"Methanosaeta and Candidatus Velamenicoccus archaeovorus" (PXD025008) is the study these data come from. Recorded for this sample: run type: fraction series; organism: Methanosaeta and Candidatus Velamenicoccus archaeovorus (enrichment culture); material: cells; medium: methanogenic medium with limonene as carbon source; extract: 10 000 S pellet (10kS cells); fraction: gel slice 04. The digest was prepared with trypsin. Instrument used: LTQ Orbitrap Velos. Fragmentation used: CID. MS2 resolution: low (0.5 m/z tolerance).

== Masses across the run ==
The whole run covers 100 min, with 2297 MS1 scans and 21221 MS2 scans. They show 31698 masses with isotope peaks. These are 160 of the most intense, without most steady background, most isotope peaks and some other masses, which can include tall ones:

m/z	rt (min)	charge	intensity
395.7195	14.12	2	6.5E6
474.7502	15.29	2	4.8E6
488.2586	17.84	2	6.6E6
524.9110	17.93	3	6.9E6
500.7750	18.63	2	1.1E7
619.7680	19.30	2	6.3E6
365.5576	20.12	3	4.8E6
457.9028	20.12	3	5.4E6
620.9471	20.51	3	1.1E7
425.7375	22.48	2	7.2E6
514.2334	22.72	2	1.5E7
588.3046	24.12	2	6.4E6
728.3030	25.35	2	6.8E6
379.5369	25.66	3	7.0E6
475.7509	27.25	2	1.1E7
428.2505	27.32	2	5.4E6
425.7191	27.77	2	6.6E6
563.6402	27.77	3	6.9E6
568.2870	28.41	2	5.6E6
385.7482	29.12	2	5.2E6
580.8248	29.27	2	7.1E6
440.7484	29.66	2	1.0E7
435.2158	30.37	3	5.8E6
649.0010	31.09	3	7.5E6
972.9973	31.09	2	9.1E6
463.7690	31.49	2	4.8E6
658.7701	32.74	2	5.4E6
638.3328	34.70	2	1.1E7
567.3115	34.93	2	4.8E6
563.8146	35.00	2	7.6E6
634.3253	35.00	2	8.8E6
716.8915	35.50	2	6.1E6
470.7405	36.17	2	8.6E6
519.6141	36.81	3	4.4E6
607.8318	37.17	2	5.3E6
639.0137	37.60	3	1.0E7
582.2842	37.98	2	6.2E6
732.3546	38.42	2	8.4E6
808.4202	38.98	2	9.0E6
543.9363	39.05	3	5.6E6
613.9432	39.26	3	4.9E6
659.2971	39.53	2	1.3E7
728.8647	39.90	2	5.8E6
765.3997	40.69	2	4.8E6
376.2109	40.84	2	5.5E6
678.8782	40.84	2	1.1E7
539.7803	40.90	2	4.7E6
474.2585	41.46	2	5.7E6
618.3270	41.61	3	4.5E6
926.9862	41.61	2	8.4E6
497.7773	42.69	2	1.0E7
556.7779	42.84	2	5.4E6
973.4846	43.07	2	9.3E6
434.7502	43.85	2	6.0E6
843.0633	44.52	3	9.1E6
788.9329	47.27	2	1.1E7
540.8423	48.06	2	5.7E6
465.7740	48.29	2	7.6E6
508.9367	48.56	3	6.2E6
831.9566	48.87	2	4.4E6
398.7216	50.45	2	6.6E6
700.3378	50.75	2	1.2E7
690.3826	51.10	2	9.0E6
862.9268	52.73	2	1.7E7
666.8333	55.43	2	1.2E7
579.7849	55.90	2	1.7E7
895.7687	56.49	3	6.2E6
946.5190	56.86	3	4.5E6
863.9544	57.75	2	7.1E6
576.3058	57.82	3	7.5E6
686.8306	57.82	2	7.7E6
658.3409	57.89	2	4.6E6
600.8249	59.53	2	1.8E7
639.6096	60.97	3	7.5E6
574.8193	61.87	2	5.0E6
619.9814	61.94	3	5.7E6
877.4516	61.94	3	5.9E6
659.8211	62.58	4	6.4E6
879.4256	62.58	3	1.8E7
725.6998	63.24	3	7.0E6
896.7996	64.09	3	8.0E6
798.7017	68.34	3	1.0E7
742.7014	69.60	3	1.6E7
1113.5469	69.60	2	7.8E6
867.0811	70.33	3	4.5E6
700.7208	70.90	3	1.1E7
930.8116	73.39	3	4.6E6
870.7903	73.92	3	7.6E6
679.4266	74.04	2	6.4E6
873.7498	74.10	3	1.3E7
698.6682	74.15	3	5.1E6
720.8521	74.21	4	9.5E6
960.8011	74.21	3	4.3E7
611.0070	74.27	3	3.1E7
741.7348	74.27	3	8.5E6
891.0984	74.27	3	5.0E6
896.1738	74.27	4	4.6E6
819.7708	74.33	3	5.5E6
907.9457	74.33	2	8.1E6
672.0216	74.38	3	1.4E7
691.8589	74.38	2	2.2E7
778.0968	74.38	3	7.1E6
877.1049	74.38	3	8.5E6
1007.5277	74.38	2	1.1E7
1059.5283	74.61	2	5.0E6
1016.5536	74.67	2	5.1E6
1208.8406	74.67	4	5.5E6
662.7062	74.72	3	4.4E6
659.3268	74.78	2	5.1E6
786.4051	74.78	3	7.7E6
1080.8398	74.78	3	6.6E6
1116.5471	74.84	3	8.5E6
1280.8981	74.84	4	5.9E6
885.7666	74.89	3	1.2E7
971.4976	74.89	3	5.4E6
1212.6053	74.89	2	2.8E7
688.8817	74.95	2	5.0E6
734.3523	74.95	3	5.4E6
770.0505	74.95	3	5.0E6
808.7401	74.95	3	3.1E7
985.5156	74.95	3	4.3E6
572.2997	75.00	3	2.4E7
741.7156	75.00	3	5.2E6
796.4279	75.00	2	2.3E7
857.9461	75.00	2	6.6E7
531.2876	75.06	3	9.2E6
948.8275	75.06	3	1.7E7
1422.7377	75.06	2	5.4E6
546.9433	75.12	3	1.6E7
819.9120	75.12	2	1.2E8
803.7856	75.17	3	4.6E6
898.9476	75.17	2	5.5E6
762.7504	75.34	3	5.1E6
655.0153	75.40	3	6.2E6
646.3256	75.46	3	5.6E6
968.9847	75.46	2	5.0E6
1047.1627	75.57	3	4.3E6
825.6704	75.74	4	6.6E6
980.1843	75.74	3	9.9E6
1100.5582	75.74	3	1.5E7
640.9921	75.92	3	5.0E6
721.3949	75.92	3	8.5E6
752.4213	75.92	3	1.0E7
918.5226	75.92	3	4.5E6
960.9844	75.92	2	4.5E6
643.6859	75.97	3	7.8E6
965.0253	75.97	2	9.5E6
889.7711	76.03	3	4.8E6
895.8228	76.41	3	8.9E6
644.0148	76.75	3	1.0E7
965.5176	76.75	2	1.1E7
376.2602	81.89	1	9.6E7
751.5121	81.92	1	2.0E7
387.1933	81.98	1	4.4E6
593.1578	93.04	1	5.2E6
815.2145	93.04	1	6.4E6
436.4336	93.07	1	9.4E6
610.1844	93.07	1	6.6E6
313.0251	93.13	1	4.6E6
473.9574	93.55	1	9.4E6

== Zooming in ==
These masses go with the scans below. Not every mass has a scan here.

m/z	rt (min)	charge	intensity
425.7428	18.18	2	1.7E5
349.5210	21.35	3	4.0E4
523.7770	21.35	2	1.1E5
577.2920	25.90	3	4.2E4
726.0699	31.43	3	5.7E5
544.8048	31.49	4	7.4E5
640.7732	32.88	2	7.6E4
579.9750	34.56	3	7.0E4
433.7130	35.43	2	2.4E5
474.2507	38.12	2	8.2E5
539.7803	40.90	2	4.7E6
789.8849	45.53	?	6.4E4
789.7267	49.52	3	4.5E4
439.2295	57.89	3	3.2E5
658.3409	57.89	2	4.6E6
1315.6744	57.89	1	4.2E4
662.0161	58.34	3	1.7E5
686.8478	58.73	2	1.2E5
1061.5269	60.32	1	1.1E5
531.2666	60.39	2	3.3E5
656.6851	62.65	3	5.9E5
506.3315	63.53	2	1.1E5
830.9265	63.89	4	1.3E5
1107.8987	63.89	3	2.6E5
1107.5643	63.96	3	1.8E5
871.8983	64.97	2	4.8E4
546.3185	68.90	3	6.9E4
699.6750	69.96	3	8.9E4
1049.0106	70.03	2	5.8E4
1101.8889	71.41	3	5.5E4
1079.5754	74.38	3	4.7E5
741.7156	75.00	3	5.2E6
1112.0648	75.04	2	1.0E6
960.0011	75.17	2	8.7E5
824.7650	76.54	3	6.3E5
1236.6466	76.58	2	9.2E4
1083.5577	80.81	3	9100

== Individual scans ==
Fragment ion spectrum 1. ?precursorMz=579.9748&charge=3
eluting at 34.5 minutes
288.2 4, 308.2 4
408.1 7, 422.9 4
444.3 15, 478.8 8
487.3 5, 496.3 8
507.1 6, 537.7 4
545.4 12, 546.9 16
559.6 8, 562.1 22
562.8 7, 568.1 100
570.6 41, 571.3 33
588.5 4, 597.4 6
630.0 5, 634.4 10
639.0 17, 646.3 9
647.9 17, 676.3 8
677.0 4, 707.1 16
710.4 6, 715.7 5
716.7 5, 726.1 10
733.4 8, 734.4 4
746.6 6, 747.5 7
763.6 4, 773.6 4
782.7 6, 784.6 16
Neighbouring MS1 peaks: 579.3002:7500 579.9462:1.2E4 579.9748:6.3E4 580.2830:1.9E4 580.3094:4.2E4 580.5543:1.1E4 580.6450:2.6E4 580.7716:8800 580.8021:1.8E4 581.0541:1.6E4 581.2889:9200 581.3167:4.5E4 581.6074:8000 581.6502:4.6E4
Fragment assignments: y2 (288.2), b3 (308.2), y4 (444.3), b10^2 (496.3), y5 (545.4), b11^2 (546.9), b12^2 (597.4), b13-18^2 (639.0), y6 (646.3), b13^2 (647.9), y14-18^2 (707.1), b15^2 (726.1), b8 (733.4), b8+i (734.4), y7 (747.5)
Suggested sequence: GHIPLGGTEETTTGVIR [firm]

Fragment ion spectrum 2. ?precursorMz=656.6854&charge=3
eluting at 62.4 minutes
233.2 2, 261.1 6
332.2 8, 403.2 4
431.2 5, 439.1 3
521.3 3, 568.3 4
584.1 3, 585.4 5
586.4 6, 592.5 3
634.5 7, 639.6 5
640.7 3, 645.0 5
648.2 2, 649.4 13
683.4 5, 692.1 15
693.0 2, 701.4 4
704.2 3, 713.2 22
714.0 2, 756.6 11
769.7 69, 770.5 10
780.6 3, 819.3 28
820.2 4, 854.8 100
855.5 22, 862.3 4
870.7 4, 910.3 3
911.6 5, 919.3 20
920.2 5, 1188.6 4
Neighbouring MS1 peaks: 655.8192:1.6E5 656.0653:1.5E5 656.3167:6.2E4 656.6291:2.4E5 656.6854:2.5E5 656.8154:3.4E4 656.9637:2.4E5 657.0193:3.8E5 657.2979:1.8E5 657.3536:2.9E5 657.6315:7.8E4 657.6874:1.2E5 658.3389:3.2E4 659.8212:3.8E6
Fragment assignments: a2 (233.2), b2 (261.1), b3 (332.2), a4 (403.2), b4 (431.2), y9^2 (584.1), y10-18^2 (639.6), b11^2 (645.0), b12^2 (701.4), y11^2 (713.2), y12^2 (769.7), y13^2 (819.3), y14^2 (854.8), b15^2 (911.6), y15^2 (919.3)
Suggested sequence: MEAVIEEPYILIYEKK [firm]

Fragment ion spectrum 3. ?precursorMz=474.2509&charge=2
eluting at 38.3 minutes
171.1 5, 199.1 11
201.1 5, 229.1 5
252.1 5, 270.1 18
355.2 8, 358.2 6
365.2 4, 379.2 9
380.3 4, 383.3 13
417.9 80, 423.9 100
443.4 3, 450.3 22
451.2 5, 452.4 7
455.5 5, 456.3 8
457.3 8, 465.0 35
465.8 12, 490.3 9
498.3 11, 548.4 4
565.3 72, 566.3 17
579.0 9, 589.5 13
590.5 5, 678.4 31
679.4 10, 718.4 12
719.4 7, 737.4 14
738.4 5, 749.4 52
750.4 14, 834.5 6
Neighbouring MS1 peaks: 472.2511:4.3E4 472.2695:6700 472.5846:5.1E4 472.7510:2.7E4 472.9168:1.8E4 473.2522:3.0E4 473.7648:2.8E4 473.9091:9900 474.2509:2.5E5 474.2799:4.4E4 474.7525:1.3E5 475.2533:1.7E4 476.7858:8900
Fragment assignments: a2 (171.1), b2 (199.1), b3-18 (252.1), b3 (270.1), b4-18 (365.2), y3 (379.2), b4 (383.3), y8^2 (423.9), y4 (450.3), y4+i (451.2), prec-18^2 (465.0), b5 (498.3), y5-17 (548.4), y5 (565.3), y5+i (566.3), y6 (678.4), y6+i (679.4), y7 (749.4), y7+i (750.4)
Suggested sequence: TPALDAFGR [firm]

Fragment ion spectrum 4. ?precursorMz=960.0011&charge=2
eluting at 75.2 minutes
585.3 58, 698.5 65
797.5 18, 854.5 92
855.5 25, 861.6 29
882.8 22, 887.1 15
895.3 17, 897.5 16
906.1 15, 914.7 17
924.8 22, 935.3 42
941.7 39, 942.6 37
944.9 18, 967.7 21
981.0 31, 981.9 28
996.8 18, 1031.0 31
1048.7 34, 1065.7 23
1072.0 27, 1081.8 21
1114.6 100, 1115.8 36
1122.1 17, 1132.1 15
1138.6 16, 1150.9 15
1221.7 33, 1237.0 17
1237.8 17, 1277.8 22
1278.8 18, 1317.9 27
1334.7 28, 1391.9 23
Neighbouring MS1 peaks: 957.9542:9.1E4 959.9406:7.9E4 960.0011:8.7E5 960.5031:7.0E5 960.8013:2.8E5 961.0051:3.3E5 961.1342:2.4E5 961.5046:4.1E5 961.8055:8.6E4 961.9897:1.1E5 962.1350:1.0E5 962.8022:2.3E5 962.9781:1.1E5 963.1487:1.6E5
Fragment assignments: y4 (585.3), y5 (698.5), y6 (797.5), y7 (854.5), y7+i (855.5), y8 (967.7), b9 (1065.7), y9 (1114.6), y9+i (1115.8), b11 (1221.7), y10 (1277.8), y10+i (1278.8), b12-17 (1317.9), b12 (1334.7), y11 (1391.9)
Suggested sequence: LIDDANYFLGVIYFQK [firm]

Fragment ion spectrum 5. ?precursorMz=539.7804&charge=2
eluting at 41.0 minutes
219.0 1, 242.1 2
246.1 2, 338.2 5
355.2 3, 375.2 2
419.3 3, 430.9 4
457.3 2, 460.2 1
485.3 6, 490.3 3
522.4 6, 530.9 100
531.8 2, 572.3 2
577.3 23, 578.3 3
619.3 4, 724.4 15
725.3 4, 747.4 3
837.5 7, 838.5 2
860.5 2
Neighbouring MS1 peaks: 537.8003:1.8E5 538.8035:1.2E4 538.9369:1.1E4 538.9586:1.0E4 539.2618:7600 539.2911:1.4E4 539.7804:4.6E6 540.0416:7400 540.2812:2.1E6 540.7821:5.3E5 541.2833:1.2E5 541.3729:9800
Fragment assignments: b2 (242.1), y2 (246.1), b3-17 (338.2), b3 (355.2), y3 (375.2), y7^2 (419.3), b4-17 (485.3), y4 (490.3), prec-18^2 (530.9), b5-17 (572.3), y5 (577.3), y5+i (578.3), y6 (724.4), y6+i (725.3), y7 (837.5), y7+i (838.5)
Suggested sequence: QLLFSDEAR [firm]

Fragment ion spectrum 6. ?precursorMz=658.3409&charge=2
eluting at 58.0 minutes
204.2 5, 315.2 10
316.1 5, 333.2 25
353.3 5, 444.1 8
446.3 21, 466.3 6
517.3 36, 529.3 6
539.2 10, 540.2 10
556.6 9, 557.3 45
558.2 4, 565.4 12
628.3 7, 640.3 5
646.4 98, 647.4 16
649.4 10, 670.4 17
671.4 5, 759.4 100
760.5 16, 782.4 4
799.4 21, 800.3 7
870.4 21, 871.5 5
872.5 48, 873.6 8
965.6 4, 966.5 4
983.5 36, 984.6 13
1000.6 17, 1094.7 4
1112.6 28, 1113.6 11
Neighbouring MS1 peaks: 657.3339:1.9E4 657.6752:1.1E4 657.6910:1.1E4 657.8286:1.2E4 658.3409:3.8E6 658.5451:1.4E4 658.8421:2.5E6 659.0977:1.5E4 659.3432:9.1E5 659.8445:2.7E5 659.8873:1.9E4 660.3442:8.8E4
Fragment assignments: y2 (204.2), y3 (333.2), b4 (444.1), y4 (446.3), y5 (517.3), a5 (529.3), b5-18 (539.2), b5 (557.3), b5+i (558.2), y10^2 (565.4), y6-18 (628.3), y6 (646.4), y6+i (647.4), prec-18^2 (649.4), b6 (670.4), b6+i (671.4), y7 (759.4), y7+i (760.5), b7-17 (782.4), b7 (799.4), b7+i (800.3), b8 (870.4), b8+i (871.5), y8 (872.5), y8+i (873.6), b9-18 (965.6), b9-17 (966.5), b9 (983.5), b9+i (984.6), y9 (1000.6), b10-18 (1094.7), b10 (1112.6), b10+i (1113.6)
Suggested sequence: ADEQLIEALEGK [firm]

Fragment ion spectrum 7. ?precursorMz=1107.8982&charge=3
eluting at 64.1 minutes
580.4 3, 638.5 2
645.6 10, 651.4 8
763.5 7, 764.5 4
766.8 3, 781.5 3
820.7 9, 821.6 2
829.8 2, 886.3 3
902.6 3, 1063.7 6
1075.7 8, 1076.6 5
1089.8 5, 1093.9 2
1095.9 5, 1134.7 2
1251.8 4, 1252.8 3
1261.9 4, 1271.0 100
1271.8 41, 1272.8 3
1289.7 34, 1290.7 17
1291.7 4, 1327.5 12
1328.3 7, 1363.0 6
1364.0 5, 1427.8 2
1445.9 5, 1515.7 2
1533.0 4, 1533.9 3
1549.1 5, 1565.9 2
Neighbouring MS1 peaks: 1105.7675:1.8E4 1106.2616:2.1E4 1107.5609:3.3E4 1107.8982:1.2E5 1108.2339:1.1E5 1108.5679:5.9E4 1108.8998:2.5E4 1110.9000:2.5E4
Fragment assignments: b5-17 (580.4), y11^2 or b12^2 (645.6), b6-17 (651.4), b7-18 (763.5), b7 (781.5), y6 (820.7), y6+i (821.6), b16-18^2 (829.8), b17-18^2 (886.3), y17^2 (902.6), y9 (1063.7), b10-18 (1075.7), b10 (1093.9), y24^2 (1271.0), y11 or b12 (1289.7), y25^2 (1327.5), y26^2 (1363.0), y13 (1445.9), y14 (1533.0), y14+i (1533.9)
Suggested sequence: QPIEEALPSQPVEVTGLSGVPEAGDHFYVVR via the M+1 peak [good]

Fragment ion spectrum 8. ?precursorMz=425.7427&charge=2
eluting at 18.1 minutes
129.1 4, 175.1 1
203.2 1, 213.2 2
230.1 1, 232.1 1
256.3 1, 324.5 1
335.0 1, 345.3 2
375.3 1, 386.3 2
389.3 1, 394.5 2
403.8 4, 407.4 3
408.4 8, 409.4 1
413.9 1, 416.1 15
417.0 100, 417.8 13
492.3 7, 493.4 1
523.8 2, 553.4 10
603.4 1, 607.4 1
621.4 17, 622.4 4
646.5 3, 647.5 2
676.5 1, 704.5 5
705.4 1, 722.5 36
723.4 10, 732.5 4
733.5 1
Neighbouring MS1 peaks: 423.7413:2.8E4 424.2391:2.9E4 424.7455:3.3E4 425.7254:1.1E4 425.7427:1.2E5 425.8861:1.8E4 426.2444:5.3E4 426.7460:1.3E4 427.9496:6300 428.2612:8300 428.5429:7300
Fragment assignments: prec-18^2 (417.0), y4 (492.3), y4+i (493.4), y5 (621.4), y5+i (622.4), y6-18 (704.5), y6 (722.5), y6+i (723.4)
Suggested sequence: KTEFLGR [firm]

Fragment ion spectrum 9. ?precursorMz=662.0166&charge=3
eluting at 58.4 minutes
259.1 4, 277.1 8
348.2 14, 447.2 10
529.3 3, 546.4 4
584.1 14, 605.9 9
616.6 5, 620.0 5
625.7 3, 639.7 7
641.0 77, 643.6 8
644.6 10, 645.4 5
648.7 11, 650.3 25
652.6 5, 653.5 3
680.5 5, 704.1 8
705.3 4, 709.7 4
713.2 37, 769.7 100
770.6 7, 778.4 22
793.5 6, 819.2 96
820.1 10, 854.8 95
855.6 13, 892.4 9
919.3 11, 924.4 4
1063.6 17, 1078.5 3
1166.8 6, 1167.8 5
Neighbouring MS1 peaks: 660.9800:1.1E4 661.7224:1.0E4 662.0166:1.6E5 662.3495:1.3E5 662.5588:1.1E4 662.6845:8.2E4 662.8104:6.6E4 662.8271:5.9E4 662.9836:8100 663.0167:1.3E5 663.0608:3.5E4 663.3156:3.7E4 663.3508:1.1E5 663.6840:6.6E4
Compared with scan 2, this peptide measures about 15.99 Da heavier. The peaks in common include scan 2's y9^2, y11^2, y12^2, y13^2, y14^2 and y15^2. Moved by the same mass, divided by the ion's charge: that scan's b2 to 277.1, b3 to 348.2, b4 to 447.2, b12^2 to 709.7.
Fragment assignments: b2-18 (259.1), b2 (277.1), b3 (348.2), b4 (447.2), y13^3 (546.4), y9^2 (584.1), y10^2 (648.7), y5 (680.5), y11-18^2 (704.1), b12^2 (709.7), y11^2 (713.2), y12^2 (769.7), y6 (793.5), y13^2 (819.2), y14^2 (854.8), y15^2 (919.3), b9 (1078.5), y9 (1166.8), y9+i (1167.8)
Suggested sequence: M[+15.9949]EAVIEEPYILIYEKK [firm]

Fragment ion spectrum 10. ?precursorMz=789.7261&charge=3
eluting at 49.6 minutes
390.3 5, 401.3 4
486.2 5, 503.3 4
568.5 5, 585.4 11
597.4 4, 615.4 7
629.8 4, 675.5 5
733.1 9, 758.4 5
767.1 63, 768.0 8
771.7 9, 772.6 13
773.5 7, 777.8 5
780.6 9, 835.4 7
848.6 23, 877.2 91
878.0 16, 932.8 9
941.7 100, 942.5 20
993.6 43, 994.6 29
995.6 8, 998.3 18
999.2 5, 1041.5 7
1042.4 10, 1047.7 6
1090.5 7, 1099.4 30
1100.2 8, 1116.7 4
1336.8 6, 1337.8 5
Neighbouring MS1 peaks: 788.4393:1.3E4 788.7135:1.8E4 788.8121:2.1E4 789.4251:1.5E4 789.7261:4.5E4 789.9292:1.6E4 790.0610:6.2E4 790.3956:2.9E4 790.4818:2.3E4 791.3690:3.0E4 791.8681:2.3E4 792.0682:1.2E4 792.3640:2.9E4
Fragment assignments: b5 (486.2), y18^3 (585.4), b6-18 (597.4), b6 (615.4), y6-17 (675.5), y22^3 (733.1), y16^2 (767.1), b8 (835.4), y17^2 (848.6), y18^2 (877.2), y19-18^2 or b9 (932.8), y19^2 (941.7), b21^2 (993.6), y20^2 (998.3), y21^2 (1041.5), y22^2 (1099.4)
Suggested sequence: AVDSLEGYPGGVGVMGGEPTIHPK [good]

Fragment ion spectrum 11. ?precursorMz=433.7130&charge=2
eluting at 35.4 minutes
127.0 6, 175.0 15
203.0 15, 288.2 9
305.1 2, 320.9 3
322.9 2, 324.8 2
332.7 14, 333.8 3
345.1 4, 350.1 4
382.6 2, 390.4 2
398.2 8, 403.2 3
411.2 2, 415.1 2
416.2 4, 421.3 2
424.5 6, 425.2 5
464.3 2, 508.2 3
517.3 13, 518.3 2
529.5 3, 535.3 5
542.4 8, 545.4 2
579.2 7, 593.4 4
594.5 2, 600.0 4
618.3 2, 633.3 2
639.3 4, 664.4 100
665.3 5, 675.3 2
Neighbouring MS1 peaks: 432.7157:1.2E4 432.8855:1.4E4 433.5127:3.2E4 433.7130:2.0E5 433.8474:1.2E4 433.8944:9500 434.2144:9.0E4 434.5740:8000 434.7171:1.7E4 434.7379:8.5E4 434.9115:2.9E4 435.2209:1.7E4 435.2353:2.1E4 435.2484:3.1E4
Fragment assignments: a2 or y1 (175.0), b2 (203.0), y2 (288.2), y5^2 (332.7), b3 (350.1), y6^2 (398.2), y3 (403.2), y4 (517.3), y4+i (518.3), b5 (579.2), y5 (664.4), y5+i (665.3)
Suggested sequence: AMFNDLR [firm]

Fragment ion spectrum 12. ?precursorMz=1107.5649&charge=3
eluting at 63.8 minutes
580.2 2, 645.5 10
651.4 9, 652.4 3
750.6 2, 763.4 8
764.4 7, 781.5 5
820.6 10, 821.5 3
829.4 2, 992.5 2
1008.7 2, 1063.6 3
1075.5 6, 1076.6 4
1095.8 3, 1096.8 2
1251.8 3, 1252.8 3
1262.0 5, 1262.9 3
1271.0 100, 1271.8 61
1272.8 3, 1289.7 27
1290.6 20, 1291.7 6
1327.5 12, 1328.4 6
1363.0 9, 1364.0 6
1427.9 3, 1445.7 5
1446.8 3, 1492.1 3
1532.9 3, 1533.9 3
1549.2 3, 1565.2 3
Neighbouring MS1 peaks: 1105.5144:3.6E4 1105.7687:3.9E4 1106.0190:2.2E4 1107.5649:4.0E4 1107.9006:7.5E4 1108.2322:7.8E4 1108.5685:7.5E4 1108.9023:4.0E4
Fragment assignments: b5-17 (580.2), y11^2 or b12^2 (645.5), b6-17 (651.4), b6-17+i (652.4), b7-18 (763.4), b7 (781.5), y6 (820.6), y6+i (821.5), b16-18^2 (829.4), y8 (992.5), y9 (1063.6), b10-18 (1075.5), y24^2 (1271.0), y11 or b12 (1289.7), y25^2 (1327.5), y26^2 (1363.0), y13 (1445.7), y13+i (1446.8), y28^2 (1492.1), y14 (1532.9), y14+i (1533.9)
Suggested sequence: QPIEEALPSQPVEVTGLSGVPEAGDHFYVVR [good]

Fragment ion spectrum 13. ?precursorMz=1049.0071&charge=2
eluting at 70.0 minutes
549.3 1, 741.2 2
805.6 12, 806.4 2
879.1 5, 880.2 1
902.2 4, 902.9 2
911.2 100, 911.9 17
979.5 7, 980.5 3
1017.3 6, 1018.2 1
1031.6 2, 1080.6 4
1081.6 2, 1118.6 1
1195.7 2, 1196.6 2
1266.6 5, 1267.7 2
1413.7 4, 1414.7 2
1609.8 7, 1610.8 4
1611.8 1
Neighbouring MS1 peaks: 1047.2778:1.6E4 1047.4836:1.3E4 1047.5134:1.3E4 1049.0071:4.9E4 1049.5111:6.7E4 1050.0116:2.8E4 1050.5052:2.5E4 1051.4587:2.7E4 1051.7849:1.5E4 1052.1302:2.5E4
Fragment assignments: y5 (549.3), y14^2 (805.6), y16^2 (911.2), y8 (979.5), y8+i (980.5), b9 (1017.3), b9+i (1018.2), y9 (1080.6), y9+i (1081.6), b10 (1118.6), y10 (1195.7), y10+i (1196.6), y11 (1266.6), y11+i (1267.7), y12 (1413.7), y12+i (1414.7), y14 (1609.8), y14+i (1610.8)
Suggested sequence: YLPNPVM[+15.9949]ADTPWFSLSSR [good]

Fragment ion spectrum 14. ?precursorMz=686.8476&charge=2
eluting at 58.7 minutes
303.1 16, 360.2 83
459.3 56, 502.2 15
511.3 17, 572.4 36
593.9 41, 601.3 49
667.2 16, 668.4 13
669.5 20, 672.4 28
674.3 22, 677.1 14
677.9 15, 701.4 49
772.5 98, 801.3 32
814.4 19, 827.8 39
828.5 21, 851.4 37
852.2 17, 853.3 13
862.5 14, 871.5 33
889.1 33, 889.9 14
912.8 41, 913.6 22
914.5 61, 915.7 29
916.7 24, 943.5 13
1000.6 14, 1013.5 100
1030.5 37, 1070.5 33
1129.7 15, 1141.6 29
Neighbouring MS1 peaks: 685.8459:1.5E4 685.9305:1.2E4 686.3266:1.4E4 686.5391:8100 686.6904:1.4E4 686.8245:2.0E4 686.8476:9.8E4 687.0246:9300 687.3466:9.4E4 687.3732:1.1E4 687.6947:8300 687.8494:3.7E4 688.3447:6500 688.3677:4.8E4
Fragment assignments: y3 (303.1), y4 (360.2), y5 (459.3), b4 (502.2), y6 (572.4), y11^2 (593.9), b5 (601.3), b6 (672.4), prec-18^2 (677.9), y7 (701.4), y8 (772.5), b7 (801.3), y9 (871.5), b8 (914.5), b8+i (915.7), y10 (1000.6), b9 (1013.5), b10 (1070.5), b11 (1141.6)
Suggested sequence: GEWEVAEIVGAGR [firm]

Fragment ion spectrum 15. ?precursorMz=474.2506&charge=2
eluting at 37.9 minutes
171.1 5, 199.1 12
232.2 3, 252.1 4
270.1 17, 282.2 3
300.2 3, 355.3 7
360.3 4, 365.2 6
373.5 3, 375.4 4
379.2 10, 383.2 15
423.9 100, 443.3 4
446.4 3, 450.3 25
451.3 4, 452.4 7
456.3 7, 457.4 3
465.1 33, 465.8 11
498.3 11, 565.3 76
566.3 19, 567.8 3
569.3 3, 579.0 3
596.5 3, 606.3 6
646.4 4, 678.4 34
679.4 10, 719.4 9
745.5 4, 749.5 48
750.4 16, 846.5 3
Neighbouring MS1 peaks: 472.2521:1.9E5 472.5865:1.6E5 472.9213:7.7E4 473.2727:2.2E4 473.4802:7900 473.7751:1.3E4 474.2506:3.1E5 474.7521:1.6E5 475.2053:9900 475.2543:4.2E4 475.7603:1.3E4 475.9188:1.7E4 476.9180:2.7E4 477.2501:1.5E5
Same precursor as scan 3 and at about the same time. Shared peaks include that scan's b4, b5, y3, y4, y5, y6, y7 and y8^2.
Fragment assignments: a2 (171.1), b2 (199.1), y2 (232.2), b3-18 (252.1), b3 (270.1), a4 (355.3), b4-18 (365.2), y7^2 (375.4), y3 (379.2), b4 (383.2), y8^2 (423.9), y4 (450.3), y4+i (451.3), prec-18^2 (465.1), b5 (498.3), y5 (565.3), y5+i (566.3), b6 (569.3), y6 (678.4), y6+i (679.4), y7 (749.5), y7+i (750.4), y8 (846.5)
Suggested sequence: TPALDAFGR [firm]

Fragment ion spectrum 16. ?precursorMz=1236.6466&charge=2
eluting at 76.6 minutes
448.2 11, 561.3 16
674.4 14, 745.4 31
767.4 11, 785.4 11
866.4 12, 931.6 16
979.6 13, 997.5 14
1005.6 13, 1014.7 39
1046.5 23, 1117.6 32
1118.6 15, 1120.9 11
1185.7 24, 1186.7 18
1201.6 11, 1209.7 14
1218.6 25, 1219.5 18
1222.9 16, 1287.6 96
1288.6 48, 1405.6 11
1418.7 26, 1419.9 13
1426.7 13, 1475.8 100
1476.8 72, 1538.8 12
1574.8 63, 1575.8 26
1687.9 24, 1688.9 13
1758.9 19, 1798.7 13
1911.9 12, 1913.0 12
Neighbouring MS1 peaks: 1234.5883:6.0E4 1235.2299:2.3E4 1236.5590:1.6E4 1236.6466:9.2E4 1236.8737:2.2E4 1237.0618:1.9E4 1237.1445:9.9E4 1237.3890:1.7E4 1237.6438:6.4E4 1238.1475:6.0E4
Fragment assignments: y4 (448.2), y5 (561.3), y6 (674.4), y7 (745.4), b8-18 (767.4), b8 (785.4), y9 (931.6), b10-18 (979.6), b10 (997.5), y21-18^2 (1005.6), y21^2 (1014.7), y10 (1046.5), y11 (1117.6), y11+i (1118.6), b12 (1185.7), b12+i (1186.7), y13 (1287.6), y13+i (1288.6), y14 (1418.7), y14+i (1419.9), b15 (1426.7), y15 (1475.8), y15+i (1476.8), y16 (1574.8), y16+i (1575.8), y17 (1687.9), y17+i (1688.9), y18 (1758.9), b20 (1911.9)
Suggested sequence: EMLAPTAAIVGMGLADSVALITDGR [firm]

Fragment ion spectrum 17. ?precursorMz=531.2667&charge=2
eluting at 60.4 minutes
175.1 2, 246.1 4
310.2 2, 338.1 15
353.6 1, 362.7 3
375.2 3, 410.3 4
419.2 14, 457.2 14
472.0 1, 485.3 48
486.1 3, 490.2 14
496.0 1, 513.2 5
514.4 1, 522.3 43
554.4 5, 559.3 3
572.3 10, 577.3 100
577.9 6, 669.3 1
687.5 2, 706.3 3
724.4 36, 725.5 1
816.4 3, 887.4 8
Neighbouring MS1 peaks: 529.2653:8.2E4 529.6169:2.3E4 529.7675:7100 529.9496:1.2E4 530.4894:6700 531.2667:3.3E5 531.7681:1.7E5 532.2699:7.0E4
Relative to scan 5, the neutral mass is about 17.03 Da lighter. Recurring here: scan 5's y2, y3, y4, y5, y6 and y7^2. Moved by the same mass: scan 5's b3 to 338.1.
Fragment assignments: y1 (175.1), y2 (246.1), a3 (310.2), b3 (338.1), y6^2 (362.7), y3 (375.2), y7-18^2 (410.3), y7^2 (419.2), a4 (457.2), b4 (485.3), b4+i (486.1), y4 (490.2), prec-18^2 (522.3), b5-18 (554.4), y5-18 (559.3), b5 (572.3), y5 (577.3), b6-18 (669.3), b6 (687.5), y6-18 (706.3), y6 (724.4), y6+i (725.5), b7 (816.4), b8 (887.4)
Suggested sequence: [-17.0265]-QLLFSDEAR [firm]

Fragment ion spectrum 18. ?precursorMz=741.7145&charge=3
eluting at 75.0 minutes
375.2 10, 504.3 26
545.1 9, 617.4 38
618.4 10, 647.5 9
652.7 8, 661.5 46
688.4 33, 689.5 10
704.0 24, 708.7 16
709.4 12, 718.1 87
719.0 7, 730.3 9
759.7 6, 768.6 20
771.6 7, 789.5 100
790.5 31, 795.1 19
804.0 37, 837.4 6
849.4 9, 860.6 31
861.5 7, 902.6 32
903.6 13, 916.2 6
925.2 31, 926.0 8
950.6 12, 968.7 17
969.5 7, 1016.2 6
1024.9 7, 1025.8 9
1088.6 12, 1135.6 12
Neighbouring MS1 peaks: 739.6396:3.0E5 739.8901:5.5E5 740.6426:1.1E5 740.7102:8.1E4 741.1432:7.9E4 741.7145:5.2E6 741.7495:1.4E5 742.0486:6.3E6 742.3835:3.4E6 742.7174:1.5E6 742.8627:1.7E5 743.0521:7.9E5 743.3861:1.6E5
Fragment assignments: y3 (375.2), y4 (504.3), y9^2 (545.1), y5 (617.4), y5+i (618.4), b11^2 (661.5), y6 (688.4), y6+i (689.5), b12^2 (718.1), b13^2 (768.6), y7 (789.5), y7+i (790.5), b14-18^2 (795.1), b14^2 (804.0), b7 (837.4), b15^2 (860.6), y8 (902.6), y8+i (903.6), b16-18^2 (916.2), b16^2 (925.2), b8 (950.6), b17^2 (968.7), b18-18^2 (1016.2), y9 (1088.6), b10 (1135.6)
Suggested sequence: SAKYEEELGQWITAIESIR [firm]

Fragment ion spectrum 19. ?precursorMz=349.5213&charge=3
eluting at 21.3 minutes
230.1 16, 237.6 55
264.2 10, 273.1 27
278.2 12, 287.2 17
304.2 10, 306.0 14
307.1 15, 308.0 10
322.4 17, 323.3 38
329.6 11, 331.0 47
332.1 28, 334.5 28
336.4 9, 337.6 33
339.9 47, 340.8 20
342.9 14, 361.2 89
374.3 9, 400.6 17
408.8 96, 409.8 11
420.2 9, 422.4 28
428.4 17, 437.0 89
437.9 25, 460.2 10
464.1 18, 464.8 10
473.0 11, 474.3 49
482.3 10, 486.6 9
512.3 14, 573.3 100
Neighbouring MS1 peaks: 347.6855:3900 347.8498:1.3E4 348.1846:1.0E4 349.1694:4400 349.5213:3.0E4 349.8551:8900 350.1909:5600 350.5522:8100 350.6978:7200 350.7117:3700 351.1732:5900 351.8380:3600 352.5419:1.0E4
Fragment assignments: y4^2 (237.6), b5^2 or y2-17 (287.2), y2 (304.2), y6^2 (337.6), y3 (361.2), b8^2 (437.0), b4 (460.2), y4 (474.3), b5 (573.3)
Suggested sequence: KDESILGER [firm]

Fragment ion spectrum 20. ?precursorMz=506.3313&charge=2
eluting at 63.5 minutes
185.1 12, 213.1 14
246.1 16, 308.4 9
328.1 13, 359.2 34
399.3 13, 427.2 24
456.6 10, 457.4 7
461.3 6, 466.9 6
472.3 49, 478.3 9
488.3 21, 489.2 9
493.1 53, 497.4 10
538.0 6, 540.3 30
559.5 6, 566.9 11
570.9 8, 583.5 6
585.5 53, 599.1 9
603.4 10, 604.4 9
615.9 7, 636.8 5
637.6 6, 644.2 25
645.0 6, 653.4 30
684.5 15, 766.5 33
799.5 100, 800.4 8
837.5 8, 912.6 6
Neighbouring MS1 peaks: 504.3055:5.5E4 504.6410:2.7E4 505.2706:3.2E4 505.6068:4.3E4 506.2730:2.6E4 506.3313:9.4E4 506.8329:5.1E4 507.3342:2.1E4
Fragment assignments: a2 (185.1), b2 (213.1), y2 (246.1), b3 (328.1), y3 (359.2), b4 (427.2), y4 (472.3), prec-18^2 (497.4), b5 (540.3), y5 (585.5), b6 (653.4), y6 (684.5), b7 (766.5), y7 (799.5), y7+i (800.4), b8 (837.5), y8 (912.6)
Suggested sequence: VLDVLLLAR [firm]

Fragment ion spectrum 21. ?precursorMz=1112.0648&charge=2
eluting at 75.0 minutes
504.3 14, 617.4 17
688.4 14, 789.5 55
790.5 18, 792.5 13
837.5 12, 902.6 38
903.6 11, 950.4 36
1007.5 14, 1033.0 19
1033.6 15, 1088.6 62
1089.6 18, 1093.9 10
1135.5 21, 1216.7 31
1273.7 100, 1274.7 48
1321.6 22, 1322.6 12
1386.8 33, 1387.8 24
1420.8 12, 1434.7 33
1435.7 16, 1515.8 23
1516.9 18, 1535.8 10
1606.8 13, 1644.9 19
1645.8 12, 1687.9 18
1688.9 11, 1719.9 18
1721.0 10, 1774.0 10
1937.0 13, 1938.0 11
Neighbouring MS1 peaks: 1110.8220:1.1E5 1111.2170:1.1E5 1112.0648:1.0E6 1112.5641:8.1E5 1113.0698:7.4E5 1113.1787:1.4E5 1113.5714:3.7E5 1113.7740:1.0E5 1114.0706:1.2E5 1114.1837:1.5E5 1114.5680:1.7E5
Same neutral mass as scan 18, at another charge and at about the same time. The peaks in common include that scan's b8, b10, y4, y5, y6, y7, y8 and y9.
Fragment assignments: y4 (504.3), y5 (617.4), y6 (688.4), y7 (789.5), y7+i (790.5), b7 (837.5), y8 (902.6), y8+i (903.6), b8 (950.4), b9 (1007.5), y17^2 (1033.0), y9 (1088.6), y9+i (1089.6), b10 (1135.5), y10 (1216.7), y11 (1273.7), y11+i (1274.7), b11 (1321.6), b11+i (1322.6), y12 (1386.8), y12+i (1387.8), b12 (1434.7), b12+i (1435.7), y13 (1515.8), y13+i (1516.9), b13 (1535.8), b14 (1606.8), y14 (1644.9), y14+i (1645.8), b15 (1719.9), b15+i (1721.0), y15 (1774.0), y16 (1937.0), y16+i (1938.0)
Suggested sequence: SAKYEEELGQWITAIESIR [firm]

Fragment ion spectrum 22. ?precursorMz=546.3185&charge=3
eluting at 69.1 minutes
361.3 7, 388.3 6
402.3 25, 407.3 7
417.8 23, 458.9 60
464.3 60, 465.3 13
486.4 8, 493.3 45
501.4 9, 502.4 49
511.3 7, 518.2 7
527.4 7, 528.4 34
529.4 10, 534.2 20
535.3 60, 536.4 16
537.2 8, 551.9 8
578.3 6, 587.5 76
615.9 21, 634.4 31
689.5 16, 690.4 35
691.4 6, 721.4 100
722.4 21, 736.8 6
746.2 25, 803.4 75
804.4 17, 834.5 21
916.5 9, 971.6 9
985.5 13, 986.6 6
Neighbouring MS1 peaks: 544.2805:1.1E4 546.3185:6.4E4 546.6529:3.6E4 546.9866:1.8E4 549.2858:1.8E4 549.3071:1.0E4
Fragment assignments: y7^2 (361.3), b8^2 (402.3), y3 (407.3), y8^2 (417.8), b9^2 (458.9), y4 (464.3), y4+i (465.3), b10-18^2 (493.3), b10^2 (502.4), y5-17 (518.2), y5 (535.3), y5+i (536.4), b11^2 (551.9), b12-18^2 (578.3), b12^2 (587.5), b13^2 (615.9), y6 (634.4), b14^2 (689.5), b7 (690.4), b7+i (691.4), y7 (721.4), y7+i (722.4), b15-18^2 (736.8), b15^2 (746.2), b8 (803.4), b8+i (804.4), y8 (834.5), b9 (916.5)
Suggested sequence: HPVIGADIISVAGFLK [firm]

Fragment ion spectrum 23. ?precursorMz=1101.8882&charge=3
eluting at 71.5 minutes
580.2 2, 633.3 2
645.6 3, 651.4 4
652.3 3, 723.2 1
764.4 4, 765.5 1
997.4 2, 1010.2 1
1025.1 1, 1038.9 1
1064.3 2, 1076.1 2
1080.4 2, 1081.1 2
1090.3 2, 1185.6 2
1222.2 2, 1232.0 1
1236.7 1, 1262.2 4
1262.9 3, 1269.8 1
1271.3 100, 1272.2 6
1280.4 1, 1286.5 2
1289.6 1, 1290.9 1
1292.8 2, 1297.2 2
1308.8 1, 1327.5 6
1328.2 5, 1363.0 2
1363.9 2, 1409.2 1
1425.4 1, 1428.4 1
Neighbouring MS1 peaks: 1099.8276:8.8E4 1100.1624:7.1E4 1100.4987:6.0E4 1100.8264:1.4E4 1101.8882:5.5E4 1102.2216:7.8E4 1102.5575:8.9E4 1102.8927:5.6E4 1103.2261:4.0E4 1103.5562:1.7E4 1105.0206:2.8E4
Against scan 12, this peptide measures about 17.03 Da lighter. Recurring here: scan 12's y25^2 and y26^2. Shifted by that mass: that scan's b7 to 764.4.
Fragment assignments: y11^2 (645.6), b6 (651.4), b7 (764.4), b7+i (765.5), y25^2 (1327.5), y26^2 (1363.0)
Suggested sequence: [-17.0265]-QPIEEALPSQPVEVTGLSGVPEAGDHFYVVR [good]

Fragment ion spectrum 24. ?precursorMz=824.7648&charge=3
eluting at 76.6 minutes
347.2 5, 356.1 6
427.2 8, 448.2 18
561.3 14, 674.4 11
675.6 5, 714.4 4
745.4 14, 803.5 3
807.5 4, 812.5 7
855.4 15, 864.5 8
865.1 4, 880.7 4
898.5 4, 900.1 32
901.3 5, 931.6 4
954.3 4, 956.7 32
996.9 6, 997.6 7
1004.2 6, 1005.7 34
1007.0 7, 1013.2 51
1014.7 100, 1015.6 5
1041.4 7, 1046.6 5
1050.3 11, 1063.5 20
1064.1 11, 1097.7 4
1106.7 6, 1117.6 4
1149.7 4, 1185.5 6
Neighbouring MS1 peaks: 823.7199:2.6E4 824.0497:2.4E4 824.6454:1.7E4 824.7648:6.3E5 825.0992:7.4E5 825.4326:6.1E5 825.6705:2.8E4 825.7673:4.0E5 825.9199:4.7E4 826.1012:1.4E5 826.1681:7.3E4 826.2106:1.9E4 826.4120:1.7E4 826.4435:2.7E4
Same neutral mass as scan 16, at another charge and at about the same time. Recurring here: that scan's y4, y5, y6, y7, y9, y10, y11 and y21^2.
Fragment assignments: y3 (347.2), b3-18 (356.1), b4-18 (427.2), y4 (448.2), y5 (561.3), y6 (674.4), y6+i (675.6), b7 (714.4), y7 (745.4), b18-18^2 (855.4), b18^2 (864.5), b9 (898.5), b19^2 (900.1), y9 (931.6), b20^2 (956.7), b10 (997.6), b21-18^2 (1004.2), y21-18^2 (1005.7), b21^2 (1013.2), y21^2 (1014.7), y10 (1046.6), y22^2 (1050.3), b22^2 (1063.5), y23-18^2 (1097.7), y23^2 (1106.7), y11 (1117.6), b24^2 (1149.7), b12 (1185.5)
Suggested sequence: EMLAPTAAIVGMGLADSVALITDGR [firm]

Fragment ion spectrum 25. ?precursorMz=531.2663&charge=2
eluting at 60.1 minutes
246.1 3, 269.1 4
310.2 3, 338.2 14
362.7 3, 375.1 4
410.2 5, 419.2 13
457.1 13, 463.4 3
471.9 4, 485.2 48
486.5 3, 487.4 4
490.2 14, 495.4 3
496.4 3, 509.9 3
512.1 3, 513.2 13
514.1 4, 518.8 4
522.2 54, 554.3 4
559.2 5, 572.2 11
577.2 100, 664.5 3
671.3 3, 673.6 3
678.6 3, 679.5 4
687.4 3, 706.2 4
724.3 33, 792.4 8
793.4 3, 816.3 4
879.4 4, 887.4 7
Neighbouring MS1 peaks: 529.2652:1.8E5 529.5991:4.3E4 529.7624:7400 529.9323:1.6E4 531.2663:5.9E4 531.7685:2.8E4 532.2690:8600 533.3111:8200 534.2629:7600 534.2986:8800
The same precursor as scan 17 and at about the same time. Shared peaks include that scan's b8, y2, y3, y4, y5, y6, y6^2 and y7^2.
Fragment assignments: y2 (246.1), a3 (310.2), b3 (338.2), y6^2 (362.7), y3 (375.1), y7^2 (419.2), a4 (457.1), b4 (485.2), y4 (490.2), prec-18^2 (522.2), b5-18 (554.3), y5-18 (559.2), b5 (572.2), y5 (577.2), b6 (687.4), y6-18 (706.2), y6 (724.3), b7 (816.3), b8 (887.4)
Suggested sequence: [-17.0265]-QLLFSDEAR [firm]

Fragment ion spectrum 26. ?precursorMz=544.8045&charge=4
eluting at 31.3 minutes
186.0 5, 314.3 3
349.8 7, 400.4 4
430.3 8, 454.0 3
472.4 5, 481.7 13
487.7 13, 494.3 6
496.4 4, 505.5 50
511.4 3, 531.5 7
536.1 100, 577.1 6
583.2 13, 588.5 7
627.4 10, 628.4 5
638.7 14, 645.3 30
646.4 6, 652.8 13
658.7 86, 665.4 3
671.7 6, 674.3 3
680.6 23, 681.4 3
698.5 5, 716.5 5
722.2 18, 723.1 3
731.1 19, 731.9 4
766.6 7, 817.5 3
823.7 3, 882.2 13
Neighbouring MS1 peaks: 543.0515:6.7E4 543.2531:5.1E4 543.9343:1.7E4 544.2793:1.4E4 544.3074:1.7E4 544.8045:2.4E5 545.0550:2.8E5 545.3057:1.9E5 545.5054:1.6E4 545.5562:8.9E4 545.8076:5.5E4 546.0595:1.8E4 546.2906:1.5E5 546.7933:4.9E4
Fragment assignments: b2 (186.0), y4 (430.3), b14^3 (487.7), b15-18^3 (505.5), y5 (531.5), b17^3 (583.2), y6-18 (627.4), y6 (645.3), y6+i (646.4), y19-18^3 (658.7), b13^2 (680.6), y7-18 (698.5), y14^2 or b14-18^2 (722.2), b14^2 (731.1), b15^2 (766.6), y8 (817.5), b16^2 (823.7), y17-18^2 (882.2)
Suggested sequence: GKPLPLKPNVDEATANTPSVK [good]

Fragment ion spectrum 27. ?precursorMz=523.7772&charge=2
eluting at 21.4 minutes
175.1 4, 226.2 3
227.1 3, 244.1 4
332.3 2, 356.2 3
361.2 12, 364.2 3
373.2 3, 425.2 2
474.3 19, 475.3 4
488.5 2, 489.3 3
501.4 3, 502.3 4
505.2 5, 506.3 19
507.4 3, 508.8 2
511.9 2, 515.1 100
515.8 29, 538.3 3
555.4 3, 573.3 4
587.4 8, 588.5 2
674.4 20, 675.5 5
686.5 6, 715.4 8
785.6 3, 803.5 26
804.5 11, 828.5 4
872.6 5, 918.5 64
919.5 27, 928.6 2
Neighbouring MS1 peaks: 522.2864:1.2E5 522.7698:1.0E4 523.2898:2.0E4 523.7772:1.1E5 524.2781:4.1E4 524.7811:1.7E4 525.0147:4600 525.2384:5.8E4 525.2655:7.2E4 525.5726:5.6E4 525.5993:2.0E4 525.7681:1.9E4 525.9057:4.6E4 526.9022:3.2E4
The same neutral mass as scan 19, in a different charge state and at about the same time. Shared peaks include that scan's b5, y3 and y4.
Fragment assignments: y1 (175.1), b2-18 (226.2), b2 (244.1), b3-17 (356.2), y3 (361.2), b3 (373.2), y4 (474.3), y4+i (475.3), prec-18^2 (515.1), b5-18 (555.4), b5 (573.3), y5 (587.4), y5+i (588.5), y6 (674.4), y6+i (675.5), b6 (686.5), a7 (715.4), y7-18 (785.6), y7 (803.5), y7+i (804.5), b8 (872.6), y8 (918.5), y8+i (919.5)
Suggested sequence: KDESILGER [firm]

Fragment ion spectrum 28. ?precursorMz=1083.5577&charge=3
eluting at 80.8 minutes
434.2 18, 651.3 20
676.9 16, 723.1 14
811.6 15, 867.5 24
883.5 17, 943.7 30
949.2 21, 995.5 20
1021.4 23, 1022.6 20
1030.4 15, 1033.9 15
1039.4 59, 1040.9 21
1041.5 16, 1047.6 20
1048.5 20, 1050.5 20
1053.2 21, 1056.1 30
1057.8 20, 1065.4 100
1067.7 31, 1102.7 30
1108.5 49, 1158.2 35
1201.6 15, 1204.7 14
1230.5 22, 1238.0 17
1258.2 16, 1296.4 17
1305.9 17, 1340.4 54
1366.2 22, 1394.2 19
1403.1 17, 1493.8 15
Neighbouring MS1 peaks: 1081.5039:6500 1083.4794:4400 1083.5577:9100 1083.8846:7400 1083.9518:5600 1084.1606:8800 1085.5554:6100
Fragment assignments: y18^2 (995.5), b24^2 (1296.4), b26-18^2 (1394.2), b26^2 (1403.1)
Suggested sequence: MTEELEIASGPTFVVDNVEIFGIVN[+0.9840]VPSLK [speculative]; else MTEELEIASGPTFVVDN[+0.9840]VEIFGIVNVPSLK [speculative]

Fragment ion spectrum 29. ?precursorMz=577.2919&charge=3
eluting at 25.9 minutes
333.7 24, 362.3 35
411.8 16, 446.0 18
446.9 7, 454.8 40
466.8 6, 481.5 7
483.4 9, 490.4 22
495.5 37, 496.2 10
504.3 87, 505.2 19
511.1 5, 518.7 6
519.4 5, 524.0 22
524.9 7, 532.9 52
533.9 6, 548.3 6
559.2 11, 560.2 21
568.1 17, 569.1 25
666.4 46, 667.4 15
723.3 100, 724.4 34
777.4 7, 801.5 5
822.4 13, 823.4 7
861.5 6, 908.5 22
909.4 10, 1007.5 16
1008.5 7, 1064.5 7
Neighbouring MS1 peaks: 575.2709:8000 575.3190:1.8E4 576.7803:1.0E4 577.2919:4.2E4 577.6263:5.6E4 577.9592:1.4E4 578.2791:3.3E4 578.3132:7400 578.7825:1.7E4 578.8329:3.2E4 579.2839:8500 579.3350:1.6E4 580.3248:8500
Fragment assignments: b7^2 or y6^2 (333.7), b8^2 or y7^2 (362.3), y8^2 (411.8), b10-18^2 (446.0), b10^2 (454.8), b11-18^2 or y10-18^2 (495.5), y10^2 or b11^2 (504.3), b12-18^2 or y11-18^2 (524.0), y11^2 or b12^2 (532.9), y6 or b7 (666.4), y7 or b8 (723.3), y8 (822.4), y8+i (823.4), b10 (908.5), b10+i (909.4), y10 or b11 (1007.5)
Suggested sequence: GIEHATGGNAVGPAQTLH [good]

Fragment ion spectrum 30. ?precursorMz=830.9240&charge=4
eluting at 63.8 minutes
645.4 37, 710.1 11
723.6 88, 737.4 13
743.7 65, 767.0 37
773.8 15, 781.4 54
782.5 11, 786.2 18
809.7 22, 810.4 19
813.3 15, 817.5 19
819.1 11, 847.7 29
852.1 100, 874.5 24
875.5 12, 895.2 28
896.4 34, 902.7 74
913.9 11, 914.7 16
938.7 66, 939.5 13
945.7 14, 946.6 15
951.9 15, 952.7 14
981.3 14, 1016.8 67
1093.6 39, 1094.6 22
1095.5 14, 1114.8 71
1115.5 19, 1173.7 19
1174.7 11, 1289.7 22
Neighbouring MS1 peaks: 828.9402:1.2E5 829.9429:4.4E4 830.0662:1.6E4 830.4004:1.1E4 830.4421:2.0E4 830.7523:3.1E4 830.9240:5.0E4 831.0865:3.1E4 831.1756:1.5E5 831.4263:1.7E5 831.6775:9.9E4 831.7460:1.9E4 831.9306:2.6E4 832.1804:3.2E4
Fragment assignments: y11^2 or b12^2 (645.4), y13^2 (723.6), y21^3 (743.7), y14^2 (767.0), b7 (781.4), b7+i (782.5), b15^2 (810.4), y24^3 (847.7), y16^2 (852.1), b17^2 (895.2), y17^2 (902.7), b18^2 (938.7), y18^2 or y27^3 (951.9), y19^2 or b20^2 (1016.8), b10 (1093.6), b10+i (1094.6), y21^2 (1114.8), y11 or b12 (1289.7)
Suggested sequence: QPIEEALPSQPVEVTGLSGVPEAGDHFYVVR [good]

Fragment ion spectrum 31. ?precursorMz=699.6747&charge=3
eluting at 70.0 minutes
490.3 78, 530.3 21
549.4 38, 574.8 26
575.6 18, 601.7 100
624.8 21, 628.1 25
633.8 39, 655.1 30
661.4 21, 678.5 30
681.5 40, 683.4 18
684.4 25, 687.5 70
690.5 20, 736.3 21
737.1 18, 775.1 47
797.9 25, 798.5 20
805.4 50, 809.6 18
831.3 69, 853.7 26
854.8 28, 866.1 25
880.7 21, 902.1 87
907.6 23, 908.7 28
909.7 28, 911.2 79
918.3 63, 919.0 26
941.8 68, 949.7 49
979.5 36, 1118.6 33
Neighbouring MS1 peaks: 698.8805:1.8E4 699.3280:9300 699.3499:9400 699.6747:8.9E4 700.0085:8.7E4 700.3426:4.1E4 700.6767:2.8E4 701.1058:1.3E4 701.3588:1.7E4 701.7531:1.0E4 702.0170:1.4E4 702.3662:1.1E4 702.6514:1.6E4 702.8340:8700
The same neutral mass as scan 13, in a different charge state and at about the same time. Recurring here: scan 13's b10, y5, y8, y14^2 and y16^2.
Fragment assignments: y8^2 (490.3), y5 (549.4), y11-18^2 (624.8), y11^2 (633.8), b6 (684.4), b13^2 (775.1), y14^2 (805.4), b14-18^2 (809.6), b7 (831.3), b15-18^2 (866.1), b16-18^2 (909.7), y16^2 (911.2), b16^2 (918.3), y8 (979.5), b10 (1118.6)
Suggested sequence: YLPNPVM[+15.9949]ADTPWFSLSSR [good]

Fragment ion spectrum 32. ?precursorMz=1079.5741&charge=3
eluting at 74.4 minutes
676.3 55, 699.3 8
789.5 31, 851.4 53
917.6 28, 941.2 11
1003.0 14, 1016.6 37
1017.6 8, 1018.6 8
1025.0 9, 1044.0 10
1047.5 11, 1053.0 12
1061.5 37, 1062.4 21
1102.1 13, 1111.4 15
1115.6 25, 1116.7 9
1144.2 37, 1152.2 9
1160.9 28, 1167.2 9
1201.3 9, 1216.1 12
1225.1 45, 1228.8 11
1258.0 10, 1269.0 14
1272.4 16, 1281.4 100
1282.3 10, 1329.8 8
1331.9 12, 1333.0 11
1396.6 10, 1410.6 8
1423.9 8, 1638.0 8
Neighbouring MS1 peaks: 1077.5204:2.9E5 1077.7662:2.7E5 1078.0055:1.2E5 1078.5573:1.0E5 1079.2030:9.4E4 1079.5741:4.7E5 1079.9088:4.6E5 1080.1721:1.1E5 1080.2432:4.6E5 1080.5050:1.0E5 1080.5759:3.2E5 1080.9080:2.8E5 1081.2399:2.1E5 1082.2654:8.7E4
Fragment assignments: y6 (676.3), y7 (789.5), y8 (917.6), b17^2 (941.2), y9 (1016.6), y9+i (1017.6), b19^2 (1061.5), b20-18^2 (1102.1), b20^2 (1111.4), y10 (1115.6), y10+i (1116.7), b21^2 (1160.9), b22^2 (1225.1), y11 (1228.8), b23-18^2 (1272.4), b23^2 (1281.4), b26^2 (1423.9), b14 (1638.0)
Suggested sequence: IDQFGVREPLIQIQGADQIVVQLPGMTDR [good]

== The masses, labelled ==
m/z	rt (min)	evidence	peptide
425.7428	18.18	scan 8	KTEFLGR
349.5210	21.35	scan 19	KDESILGER
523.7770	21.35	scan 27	KDESILGER
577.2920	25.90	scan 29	GIEHATGGNAVGPAQTLH
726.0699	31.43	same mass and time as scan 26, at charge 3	GKPLPLKPNVDEATANTPSVK
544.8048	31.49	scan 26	GKPLPLKPNVDEATANTPSVK
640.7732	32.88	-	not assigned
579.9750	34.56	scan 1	GHIPLGGTEETTTGVIR
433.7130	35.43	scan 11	AMFNDLR
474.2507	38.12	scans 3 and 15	TPALDAFGR
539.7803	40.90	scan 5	QLLFSDEAR
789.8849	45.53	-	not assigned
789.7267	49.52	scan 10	AVDSLEGYPGGVGVMGGEPTIHPK
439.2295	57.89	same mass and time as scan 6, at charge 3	ADEQLIEALEGK
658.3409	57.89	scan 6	ADEQLIEALEGK
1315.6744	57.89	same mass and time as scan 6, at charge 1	ADEQLIEALEGK
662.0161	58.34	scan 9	M[+15.9949]EAVIEEPYILIYEKK
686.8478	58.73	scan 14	GEWEVAEIVGAGR
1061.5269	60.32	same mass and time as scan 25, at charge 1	[-17.0265]-QLLFSDEAR
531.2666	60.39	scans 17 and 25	[-17.0265]-QLLFSDEAR
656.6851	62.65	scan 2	MEAVIEEPYILIYEKK
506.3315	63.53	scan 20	VLDVLLLAR
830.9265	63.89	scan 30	QPIEEALPSQPVEVTGLSGVPEAGDHFYVVR
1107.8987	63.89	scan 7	QPIEEALPSQPVEVTGLSGVPEAGDHFYVVR via the M+1 peak
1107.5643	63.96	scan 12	QPIEEALPSQPVEVTGLSGVPEAGDHFYVVR
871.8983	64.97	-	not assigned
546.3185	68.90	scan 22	HPVIGADIISVAGFLK
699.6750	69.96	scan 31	YLPNPVM[+15.9949]ADTPWFSLSSR
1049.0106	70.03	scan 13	YLPNPVM[+15.9949]ADTPWFSLSSR
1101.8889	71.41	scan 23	[-17.0265]-QPIEEALPSQPVEVTGLSGVPEAGDHFYVVR
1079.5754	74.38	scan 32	IDQFGVREPLIQIQGADQIVVQLPGMTDR
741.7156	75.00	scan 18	SAKYEEELGQWITAIESIR
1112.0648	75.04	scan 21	SAKYEEELGQWITAIESIR
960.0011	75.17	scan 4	LIDDANYFLGVIYFQK
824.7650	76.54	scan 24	EMLAPTAAIVGMGLADSVALITDGR
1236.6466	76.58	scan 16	EMLAPTAAIVGMGLADSVALITDGR
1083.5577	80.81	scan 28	MTEELEIASGPTFVVDNVEIFGIVN[+0.9840]VPSLK (only a guess)